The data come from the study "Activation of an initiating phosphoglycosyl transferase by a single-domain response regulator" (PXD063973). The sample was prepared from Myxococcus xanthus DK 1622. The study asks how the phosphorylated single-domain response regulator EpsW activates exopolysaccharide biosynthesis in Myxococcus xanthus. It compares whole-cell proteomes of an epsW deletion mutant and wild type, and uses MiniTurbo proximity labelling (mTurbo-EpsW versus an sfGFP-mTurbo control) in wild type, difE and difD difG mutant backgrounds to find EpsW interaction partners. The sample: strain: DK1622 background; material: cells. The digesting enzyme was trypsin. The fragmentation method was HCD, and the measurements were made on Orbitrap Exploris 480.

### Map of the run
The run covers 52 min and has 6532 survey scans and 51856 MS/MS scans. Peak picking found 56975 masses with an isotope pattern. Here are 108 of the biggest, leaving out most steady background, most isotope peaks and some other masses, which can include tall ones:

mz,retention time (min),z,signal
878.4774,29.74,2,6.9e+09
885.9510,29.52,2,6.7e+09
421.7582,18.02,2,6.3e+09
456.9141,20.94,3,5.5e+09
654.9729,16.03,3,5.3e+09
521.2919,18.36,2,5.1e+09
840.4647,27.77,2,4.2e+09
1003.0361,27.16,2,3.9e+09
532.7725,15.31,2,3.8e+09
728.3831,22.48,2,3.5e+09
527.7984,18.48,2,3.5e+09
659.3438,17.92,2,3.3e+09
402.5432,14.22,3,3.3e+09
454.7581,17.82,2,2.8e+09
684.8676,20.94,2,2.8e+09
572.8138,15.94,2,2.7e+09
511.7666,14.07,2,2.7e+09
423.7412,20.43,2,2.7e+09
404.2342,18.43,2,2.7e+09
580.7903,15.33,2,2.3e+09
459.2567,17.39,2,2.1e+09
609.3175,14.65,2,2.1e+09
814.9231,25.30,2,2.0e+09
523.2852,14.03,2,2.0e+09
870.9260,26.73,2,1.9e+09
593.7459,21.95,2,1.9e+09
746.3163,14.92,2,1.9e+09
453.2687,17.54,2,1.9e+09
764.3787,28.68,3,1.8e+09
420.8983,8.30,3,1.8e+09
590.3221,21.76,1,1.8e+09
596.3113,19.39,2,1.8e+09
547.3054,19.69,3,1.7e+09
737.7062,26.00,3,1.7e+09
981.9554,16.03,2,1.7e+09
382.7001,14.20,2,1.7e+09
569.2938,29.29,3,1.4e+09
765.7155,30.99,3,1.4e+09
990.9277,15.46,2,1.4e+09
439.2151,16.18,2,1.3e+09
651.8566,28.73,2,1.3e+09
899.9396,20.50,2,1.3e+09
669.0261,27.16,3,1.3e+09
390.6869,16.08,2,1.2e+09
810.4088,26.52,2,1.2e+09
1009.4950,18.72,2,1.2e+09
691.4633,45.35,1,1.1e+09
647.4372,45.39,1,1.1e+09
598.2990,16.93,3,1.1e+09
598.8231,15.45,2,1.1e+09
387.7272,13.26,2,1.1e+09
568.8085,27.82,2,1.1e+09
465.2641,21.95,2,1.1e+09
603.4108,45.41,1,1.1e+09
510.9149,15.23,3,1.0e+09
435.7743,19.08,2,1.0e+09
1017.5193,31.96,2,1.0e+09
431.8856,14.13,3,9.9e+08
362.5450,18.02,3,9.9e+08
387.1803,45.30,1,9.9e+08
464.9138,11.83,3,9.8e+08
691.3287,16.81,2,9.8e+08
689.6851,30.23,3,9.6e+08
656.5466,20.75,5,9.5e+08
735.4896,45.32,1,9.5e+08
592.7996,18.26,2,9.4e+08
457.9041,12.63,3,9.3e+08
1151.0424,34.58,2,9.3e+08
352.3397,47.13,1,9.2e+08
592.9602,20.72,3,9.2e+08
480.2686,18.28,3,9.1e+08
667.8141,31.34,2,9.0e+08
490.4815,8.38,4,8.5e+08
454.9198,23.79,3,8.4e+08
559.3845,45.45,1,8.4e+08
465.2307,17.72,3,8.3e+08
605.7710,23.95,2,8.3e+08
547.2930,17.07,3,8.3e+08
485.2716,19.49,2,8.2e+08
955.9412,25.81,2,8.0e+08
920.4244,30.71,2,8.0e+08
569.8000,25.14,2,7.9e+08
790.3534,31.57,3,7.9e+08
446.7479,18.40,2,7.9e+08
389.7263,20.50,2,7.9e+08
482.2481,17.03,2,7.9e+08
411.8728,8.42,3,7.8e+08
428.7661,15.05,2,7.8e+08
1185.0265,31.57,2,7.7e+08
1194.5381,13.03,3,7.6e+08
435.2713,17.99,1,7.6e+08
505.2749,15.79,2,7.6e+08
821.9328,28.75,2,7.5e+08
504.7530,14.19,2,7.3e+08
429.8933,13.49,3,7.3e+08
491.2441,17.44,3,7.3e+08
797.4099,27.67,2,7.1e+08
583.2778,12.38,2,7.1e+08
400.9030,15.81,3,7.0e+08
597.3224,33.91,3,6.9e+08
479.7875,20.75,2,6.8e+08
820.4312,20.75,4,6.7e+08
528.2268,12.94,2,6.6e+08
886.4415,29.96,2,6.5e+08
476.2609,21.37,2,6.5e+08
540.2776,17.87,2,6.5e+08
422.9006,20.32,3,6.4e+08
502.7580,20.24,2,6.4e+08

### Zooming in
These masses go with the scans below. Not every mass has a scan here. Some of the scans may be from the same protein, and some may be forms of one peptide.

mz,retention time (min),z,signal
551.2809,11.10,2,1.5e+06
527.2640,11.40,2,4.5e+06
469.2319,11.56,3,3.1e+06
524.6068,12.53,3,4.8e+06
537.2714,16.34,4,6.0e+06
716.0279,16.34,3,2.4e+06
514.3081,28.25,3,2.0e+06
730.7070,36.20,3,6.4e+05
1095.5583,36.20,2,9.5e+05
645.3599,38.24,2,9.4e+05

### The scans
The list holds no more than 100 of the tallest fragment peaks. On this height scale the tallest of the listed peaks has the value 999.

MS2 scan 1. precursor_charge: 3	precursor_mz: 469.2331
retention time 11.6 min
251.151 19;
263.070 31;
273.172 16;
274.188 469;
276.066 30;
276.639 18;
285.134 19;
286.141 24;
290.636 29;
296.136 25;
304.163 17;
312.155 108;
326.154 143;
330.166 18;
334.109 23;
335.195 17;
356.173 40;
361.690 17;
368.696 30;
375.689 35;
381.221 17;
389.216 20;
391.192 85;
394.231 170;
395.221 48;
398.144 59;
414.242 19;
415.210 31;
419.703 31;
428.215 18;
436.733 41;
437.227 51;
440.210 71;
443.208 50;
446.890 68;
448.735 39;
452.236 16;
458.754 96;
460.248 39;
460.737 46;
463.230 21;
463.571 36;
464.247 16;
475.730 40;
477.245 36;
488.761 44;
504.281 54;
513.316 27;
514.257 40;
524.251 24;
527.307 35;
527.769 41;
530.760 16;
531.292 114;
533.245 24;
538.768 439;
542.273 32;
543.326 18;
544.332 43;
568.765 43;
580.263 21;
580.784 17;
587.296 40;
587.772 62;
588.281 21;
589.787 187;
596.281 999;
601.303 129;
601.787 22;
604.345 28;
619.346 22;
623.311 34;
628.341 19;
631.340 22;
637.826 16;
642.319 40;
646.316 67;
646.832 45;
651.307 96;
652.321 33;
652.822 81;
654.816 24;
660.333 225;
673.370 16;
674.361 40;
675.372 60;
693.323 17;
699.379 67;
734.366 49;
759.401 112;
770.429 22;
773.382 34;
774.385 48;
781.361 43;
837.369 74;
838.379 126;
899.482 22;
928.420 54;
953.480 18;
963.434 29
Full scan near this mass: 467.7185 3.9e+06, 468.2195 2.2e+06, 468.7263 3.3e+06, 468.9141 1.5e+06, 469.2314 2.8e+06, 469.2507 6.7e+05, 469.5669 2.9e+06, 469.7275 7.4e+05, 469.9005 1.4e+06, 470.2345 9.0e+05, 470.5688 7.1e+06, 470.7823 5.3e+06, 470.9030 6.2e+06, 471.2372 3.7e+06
Leading candidate: TLDC[Carbamidomethyl]EGSVGGVRR
Certainty: confident
Could also be: none
What each peak is:
m/z 312.16: b3-H2O
m/z 330.17: b3
m/z 394.23: y8²⁺
m/z 458.75: y9²⁺
m/z 463.23: precursor-H2O³⁺
m/z 527.31: y5-NH3
m/z 538.77: y10²⁺
m/z 544.33: y5
m/z 587.77: y11-NH3²⁺
m/z 596.28: y11²⁺
m/z 652.82: y12²⁺
m/z 770.43: y8-NH3

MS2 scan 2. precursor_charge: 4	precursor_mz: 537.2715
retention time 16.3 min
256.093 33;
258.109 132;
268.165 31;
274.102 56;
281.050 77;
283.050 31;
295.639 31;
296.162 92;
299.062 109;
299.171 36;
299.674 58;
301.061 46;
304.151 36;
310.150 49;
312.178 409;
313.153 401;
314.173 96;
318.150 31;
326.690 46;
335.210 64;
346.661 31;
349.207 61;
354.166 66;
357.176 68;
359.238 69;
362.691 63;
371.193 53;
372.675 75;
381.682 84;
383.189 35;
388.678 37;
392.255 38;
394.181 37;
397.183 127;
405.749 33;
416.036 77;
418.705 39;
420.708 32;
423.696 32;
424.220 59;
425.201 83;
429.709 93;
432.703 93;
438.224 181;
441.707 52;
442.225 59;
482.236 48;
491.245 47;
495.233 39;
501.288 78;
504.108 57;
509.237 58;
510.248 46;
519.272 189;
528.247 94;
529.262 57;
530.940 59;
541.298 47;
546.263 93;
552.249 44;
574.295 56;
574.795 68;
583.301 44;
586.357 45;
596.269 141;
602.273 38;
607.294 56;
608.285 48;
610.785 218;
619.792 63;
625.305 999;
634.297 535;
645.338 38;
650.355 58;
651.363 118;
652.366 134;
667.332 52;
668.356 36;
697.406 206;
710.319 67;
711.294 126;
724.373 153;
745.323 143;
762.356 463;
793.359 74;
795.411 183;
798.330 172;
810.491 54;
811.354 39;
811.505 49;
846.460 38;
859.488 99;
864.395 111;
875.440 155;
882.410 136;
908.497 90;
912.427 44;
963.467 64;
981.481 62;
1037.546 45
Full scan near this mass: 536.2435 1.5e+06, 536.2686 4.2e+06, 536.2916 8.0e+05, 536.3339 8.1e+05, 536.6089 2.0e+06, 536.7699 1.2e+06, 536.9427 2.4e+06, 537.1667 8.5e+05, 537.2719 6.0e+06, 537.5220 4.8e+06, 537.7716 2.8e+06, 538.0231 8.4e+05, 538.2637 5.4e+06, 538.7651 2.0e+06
Leading candidate: TAHGQGTGTAVQELAVPTDHR
Certainty: confident
Could also be: none
What each peak is:
m/z 258.11: int QE
m/z 268.17: int AVP
m/z 296.16: int ELA-H2O
m/z 299.17: int AVQ
m/z 304.15: y5-H2O²⁺
m/z 310.15: b3
m/z 312.18: y2
m/z 313.15: y5²⁺
m/z 314.17: int ELA
m/z 318.15: b7-H2O²⁺
m/z 346.66: b8-H2O²⁺
m/z 357.18: int VQE
m/z 362.69: y6²⁺
m/z 371.19: int QEL
m/z 394.18: int AHGQ
m/z 397.18: b9-H2O²⁺
m/z 432.70: b10-H2O²⁺
m/z 441.71: b10²⁺
m/z 482.24: b11-H2O²⁺
m/z 491.25: b11²⁺
m/z 495.23: b5
m/z 510.25: y4-H2O
m/z 519.27: y9²⁺
m/z 528.25: y4
m/z 546.26: b12-H2O²⁺
m/z 552.25: b6
m/z 574.30: y10-H2O²⁺
m/z 574.80: y10-NH3²⁺
m/z 583.30: y10²⁺
m/z 607.29: y5-H2O
m/z 608.29: y5-NH3
m/z 610.79: b13-H2O²⁺
m/z 619.79: b13²⁺
m/z 625.31: y5
m/z 667.33: b14-H2O²⁺
m/z 668.36: y12²⁺
m/z 710.32: b8
m/z 724.37: y6
m/z 793.36: b9-H2O
m/z 795.41: y7
m/z 864.40: b10-H2O
m/z 882.41: b10
m/z 908.50: y8
m/z 963.47: b11-H2O
m/z 981.48: b11
m/z 1037.55: y9

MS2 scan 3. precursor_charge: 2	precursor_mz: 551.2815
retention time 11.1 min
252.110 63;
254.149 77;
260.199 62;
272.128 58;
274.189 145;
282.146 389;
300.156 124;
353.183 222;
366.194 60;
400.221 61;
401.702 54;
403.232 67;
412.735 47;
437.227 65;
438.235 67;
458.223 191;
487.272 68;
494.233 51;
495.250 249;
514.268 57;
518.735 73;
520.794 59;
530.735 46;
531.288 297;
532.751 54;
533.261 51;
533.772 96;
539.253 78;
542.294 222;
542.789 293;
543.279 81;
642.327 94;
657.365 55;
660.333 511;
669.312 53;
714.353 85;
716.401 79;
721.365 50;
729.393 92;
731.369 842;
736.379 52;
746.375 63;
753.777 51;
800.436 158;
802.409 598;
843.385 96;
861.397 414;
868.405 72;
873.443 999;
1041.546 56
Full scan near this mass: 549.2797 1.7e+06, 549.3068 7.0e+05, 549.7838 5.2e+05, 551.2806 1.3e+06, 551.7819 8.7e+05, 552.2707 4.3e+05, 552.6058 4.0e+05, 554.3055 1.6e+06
Leading candidate: EVAAAEQEVR
Certainty: confident
Could also be: none
What each peak is:
m/z 274.19: y2
m/z 282.15: b3-H2O
m/z 300.16: b3
m/z 353.18: b4-H2O
m/z 366.19: y6²⁺
m/z 401.70: y7²⁺
m/z 403.23: y3
m/z 437.23: y8²⁺
m/z 514.27: y4-NH3
m/z 531.29: y4
m/z 642.33: y5-H2O
m/z 660.33: y5
m/z 714.35: y6-NH3
m/z 731.37: y6
m/z 802.41: y7
m/z 873.44: y8

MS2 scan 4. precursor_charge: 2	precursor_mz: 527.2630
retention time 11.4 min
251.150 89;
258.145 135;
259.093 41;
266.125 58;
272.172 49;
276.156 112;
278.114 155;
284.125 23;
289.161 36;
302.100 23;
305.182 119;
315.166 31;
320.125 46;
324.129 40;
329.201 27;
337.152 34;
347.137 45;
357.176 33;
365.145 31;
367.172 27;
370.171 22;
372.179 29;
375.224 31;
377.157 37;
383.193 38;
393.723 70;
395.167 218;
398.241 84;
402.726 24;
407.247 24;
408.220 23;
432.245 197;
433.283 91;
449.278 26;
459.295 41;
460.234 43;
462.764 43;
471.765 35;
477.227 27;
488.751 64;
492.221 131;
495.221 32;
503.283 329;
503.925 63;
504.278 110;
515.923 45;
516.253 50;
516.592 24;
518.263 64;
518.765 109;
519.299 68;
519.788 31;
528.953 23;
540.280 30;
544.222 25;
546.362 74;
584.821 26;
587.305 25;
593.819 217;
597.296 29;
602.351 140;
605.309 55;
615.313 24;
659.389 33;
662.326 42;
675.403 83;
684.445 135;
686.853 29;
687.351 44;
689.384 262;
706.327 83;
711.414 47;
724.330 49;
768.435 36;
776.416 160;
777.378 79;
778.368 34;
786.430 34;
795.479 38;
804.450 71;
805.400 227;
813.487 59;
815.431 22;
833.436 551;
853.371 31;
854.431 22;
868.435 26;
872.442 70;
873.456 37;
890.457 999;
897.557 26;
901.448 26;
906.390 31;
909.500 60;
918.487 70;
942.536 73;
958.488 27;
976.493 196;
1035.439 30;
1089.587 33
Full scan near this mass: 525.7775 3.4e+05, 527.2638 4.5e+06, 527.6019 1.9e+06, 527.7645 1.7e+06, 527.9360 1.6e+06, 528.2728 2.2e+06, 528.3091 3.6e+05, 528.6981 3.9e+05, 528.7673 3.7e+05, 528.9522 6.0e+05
Leading candidate: YGGSSVAGVEK
Certainty: confident
Could also be: none
What each peak is:
m/z 258.15: y2-H2O
m/z 276.16: y2
m/z 278.11: b3
m/z 315.17: int SVAG
m/z 337.15: a4
m/z 347.14: b4-H2O
m/z 357.18: int AGVE
m/z 365.15: b4
m/z 375.22: y3
m/z 408.22: y9-H2O²⁺
m/z 432.25: y4
m/z 503.28: y5
m/z 518.26: precursor-H2O²⁺
m/z 602.35: y6
m/z 689.38: y7
m/z 776.42: y8
m/z 778.37: b9
m/z 815.43: y9-H2O
m/z 833.44: y9
m/z 872.44: y10-H2O
m/z 890.46: y10
Likely co-fragmented peptide: AHGEPLGDEEIKGTK, charge 3, m/z 527.60; its peaks: b3 266.13, y3 305.18, b4 395.17, b5 492.22, y5 546.36, b7 662.33, y6 675.40, y7 804.45, b9 906.39, y9 976.49, b10 1035.44

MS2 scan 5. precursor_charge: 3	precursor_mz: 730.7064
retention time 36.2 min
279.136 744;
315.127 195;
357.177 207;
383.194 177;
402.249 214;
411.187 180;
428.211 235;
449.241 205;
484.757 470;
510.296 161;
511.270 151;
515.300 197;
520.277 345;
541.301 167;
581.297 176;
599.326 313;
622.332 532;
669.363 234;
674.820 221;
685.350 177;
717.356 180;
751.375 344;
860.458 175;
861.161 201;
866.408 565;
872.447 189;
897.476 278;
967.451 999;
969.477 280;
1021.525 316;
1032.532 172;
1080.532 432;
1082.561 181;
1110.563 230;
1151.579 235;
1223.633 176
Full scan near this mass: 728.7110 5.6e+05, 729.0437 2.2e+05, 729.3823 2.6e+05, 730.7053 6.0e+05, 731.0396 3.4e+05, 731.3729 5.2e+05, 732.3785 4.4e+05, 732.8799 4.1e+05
Leading candidate: QDALLGALDAAALTDEGYGVAR
Certainty: confident
Could also be: none
What each peak is:
m/z 315.13: b3
m/z 357.18: int GALD
m/z 402.25: y4
m/z 411.19: b4-NH3
m/z 428.21: b4
m/z 541.30: b5
m/z 581.30: b6-NH3
m/z 622.33: y6
m/z 669.36: b7
m/z 751.38: y7
m/z 866.41: y8
m/z 897.48: b9
m/z 967.45: y9
m/z 1021.53: b11-H2O
m/z 1080.53: y10
m/z 1110.56: b12
m/z 1151.58: y11

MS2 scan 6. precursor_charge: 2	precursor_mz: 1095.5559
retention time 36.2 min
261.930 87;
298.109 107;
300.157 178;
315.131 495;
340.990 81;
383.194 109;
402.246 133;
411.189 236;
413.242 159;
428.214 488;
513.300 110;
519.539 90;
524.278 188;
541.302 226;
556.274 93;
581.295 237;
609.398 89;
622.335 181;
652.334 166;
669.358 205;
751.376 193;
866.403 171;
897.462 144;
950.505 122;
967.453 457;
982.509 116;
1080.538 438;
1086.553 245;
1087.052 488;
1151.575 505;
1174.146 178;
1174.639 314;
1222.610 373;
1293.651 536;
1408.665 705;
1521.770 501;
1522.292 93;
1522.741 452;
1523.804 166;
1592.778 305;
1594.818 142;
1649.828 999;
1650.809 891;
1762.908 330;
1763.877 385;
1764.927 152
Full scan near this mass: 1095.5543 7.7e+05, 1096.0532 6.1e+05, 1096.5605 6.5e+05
Same neutral mass as scan 5, in a different charge state and at about the same time. Shared peaks include scan 5's b9, y4, y6, y7, y8, y9, y10 and y11.
Leading candidate: QDALLGALDAAALTDEGYGVAR
Certainty: confident
Could also be: none
What each peak is:
m/z 298.11: b3-NH3
m/z 300.16: int DAL
m/z 315.13: b3
m/z 402.25: y4
m/z 411.19: b4-NH3
m/z 413.24: int DALL
m/z 428.21: b4
m/z 524.28: b5-NH3
m/z 541.30: b5
m/z 581.30: b6-NH3
m/z 622.34: y6
m/z 652.33: b7-NH3
m/z 669.36: b7
m/z 751.38: y7
m/z 866.40: y8
m/z 897.46: b9
m/z 950.51: b10-H2O
m/z 967.45: y9
m/z 1080.54: y10
m/z 1086.55: precursor-H2O²⁺
m/z 1087.05: precursor-NH3²⁺
m/z 1151.58: y11
m/z 1222.61: y12
m/z 1293.65: y13
m/z 1408.67: y14
m/z 1521.77: y15
m/z 1592.78: y16
m/z 1649.83: y17
m/z 1762.91: y18

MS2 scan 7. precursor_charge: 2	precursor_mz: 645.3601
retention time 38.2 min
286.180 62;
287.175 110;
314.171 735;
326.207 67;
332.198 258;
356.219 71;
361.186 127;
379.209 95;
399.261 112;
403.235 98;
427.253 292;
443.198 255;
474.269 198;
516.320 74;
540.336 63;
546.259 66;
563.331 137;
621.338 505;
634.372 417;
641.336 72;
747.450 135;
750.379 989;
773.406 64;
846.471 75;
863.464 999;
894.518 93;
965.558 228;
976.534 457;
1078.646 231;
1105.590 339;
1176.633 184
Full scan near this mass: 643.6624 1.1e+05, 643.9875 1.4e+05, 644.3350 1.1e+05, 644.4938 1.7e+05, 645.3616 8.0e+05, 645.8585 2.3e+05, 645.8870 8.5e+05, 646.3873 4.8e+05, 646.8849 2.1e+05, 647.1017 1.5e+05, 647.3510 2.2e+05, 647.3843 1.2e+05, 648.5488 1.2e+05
Leading candidate: LAELLEFLDAR
Certainty: confident
Could also be: none
What each peak is:
m/z 286.18: a3
m/z 314.17: b3
m/z 356.22: int ELL
m/z 361.19: y3
m/z 399.26: a4
m/z 427.25: b4
m/z 474.27: y4
m/z 540.34: b5
m/z 621.34: y5
m/z 750.38: y6
m/z 863.46: y7
m/z 976.53: y8
m/z 1105.59: y9
m/z 1176.63: y10

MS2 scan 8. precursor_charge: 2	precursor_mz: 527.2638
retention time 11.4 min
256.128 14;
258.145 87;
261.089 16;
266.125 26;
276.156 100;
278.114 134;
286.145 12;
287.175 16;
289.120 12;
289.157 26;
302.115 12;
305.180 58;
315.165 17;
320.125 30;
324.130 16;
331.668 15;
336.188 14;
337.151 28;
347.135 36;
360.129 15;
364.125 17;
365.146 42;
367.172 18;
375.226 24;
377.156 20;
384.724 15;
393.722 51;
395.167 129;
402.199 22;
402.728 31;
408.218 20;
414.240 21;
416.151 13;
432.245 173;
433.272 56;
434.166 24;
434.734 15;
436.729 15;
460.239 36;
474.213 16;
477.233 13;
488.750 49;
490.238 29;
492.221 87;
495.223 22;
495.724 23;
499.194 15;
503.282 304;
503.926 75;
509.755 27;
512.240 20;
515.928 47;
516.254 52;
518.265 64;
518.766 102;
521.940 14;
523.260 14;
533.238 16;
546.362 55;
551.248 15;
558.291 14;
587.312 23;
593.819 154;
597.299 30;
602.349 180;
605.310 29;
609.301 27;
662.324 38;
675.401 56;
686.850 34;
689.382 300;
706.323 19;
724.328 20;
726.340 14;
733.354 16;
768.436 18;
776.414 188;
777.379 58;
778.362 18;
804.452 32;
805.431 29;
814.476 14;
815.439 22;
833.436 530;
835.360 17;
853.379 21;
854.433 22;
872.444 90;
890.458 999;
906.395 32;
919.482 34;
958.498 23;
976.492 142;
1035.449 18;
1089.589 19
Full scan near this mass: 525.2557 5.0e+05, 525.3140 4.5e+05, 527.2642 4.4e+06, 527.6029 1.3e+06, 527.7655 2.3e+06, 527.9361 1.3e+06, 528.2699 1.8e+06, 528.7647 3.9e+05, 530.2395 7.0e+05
Same precursor as scan 4 and at about the same time. Shared peaks include that scan's y3, y4, y5, y6, y7, y8, y9 and y10.
Leading candidate: YGGSSVAGVEK
Certainty: confident
Could also be: none
What each peak is:
m/z 258.15: y2-H2O
m/z 276.16: y2
m/z 278.11: b3
m/z 315.17: int SVAG
m/z 336.19: y7-H2O²⁺
m/z 337.15: a4
m/z 347.14: b4-H2O
m/z 365.15: b4
m/z 375.23: y3
m/z 408.22: y9-H2O²⁺
m/z 432.25: y4
m/z 434.17: b5-H2O
m/z 436.73: y10-H2O²⁺
m/z 503.28: y5
m/z 533.24: b6-H2O
m/z 551.25: b6
m/z 602.35: y6
m/z 689.38: y7
m/z 776.41: y8
m/z 833.44: y9
m/z 872.44: y10-H2O
m/z 890.46: y10
Likely co-fragmented peptide: AHGEPLGDEEIKGTK, charge 3, m/z 527.60; its peaks: b3 266.13, y3 305.18, b4 395.17, b5 492.22, y5 546.36, b7 662.32, y6 675.40, b9 906.40, y9 976.49

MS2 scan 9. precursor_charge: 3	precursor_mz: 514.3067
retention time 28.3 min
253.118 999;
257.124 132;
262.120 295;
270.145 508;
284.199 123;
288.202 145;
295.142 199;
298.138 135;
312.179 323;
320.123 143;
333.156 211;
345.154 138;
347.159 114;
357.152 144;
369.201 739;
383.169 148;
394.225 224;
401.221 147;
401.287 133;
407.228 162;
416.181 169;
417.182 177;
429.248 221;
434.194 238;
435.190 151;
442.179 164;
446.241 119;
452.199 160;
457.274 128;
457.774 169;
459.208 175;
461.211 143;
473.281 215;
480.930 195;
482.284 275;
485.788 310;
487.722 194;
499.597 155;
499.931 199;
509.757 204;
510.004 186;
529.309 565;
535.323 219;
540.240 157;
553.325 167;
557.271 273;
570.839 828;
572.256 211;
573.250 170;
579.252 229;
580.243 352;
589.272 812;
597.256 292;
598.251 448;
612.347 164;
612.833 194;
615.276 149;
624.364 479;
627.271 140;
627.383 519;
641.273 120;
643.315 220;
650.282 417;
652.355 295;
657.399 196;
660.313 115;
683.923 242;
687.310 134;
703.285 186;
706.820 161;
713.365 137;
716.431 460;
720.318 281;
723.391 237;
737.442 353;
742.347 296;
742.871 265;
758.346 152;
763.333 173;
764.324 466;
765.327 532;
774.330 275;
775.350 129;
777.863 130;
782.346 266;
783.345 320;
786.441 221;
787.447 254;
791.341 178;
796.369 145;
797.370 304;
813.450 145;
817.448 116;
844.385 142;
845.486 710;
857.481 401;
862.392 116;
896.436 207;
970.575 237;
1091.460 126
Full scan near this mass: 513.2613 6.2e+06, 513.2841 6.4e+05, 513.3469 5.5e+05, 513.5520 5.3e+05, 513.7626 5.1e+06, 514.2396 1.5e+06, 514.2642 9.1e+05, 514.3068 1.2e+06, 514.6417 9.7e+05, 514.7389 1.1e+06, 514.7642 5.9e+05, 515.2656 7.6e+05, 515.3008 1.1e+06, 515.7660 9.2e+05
Leading candidate: SSLLAVLAEKPSVAR
Certainty: confident
Could also be: none
What each peak is:
m/z 270.15: b3-H2O
m/z 429.25: y8²⁺
m/z 485.79: y9²⁺
m/z 529.31: y5
m/z 535.32: y10²⁺
m/z 570.84: y11²⁺
m/z 627.38: y12²⁺
m/z 657.40: y6
m/z 683.92: y13²⁺
m/z 786.44: y7
m/z 857.48: y8
m/z 970.58: y9

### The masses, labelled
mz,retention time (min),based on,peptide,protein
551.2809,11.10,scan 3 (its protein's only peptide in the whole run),EVAAAEQEVR,Uncharacterized protein (Q1D439) (rests on one peptide)
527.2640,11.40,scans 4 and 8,YGGSSVAGVEK,Aspartokinase (Q1D2T9)
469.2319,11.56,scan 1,TLDC[Carbamidomethyl]EGSVGGVRR,Aspartokinase (Q1D2T9)
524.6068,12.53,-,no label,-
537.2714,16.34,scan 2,TAHGQGTGTAVQELAVPTDHR,Aspartokinase (Q1D2T9)
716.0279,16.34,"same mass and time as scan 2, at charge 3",TAHGQGTGTAVQELAVPTDHR,Aspartokinase (Q1D2T9)
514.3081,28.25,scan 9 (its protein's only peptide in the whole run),SSLLAVLAEKPSVAR,ATP-dependent DNA helicase RecQ (A0AAE6FVD8) (rests on one peptide)
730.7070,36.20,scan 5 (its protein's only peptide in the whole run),QDALLGALDAAALTDEGYGVAR,Uncharacterized protein (Q1DEB4) (rests on one peptide)
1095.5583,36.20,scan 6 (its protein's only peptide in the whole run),QDALLGALDAAALTDEGYGVAR,Uncharacterized protein (Q1DEB4) (rests on one peptide)
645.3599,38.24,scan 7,LAELLEFLDAR,Aspartokinase (Q1D2T9)

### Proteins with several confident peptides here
- Scans 1, 2, 4, 7 and 8: 4 peptides of Aspartokinase (MXAN_4877, Q1D2T9). These scans cover residues 8-18, 230-250, 271-281 and 287-299 of its 397 residues.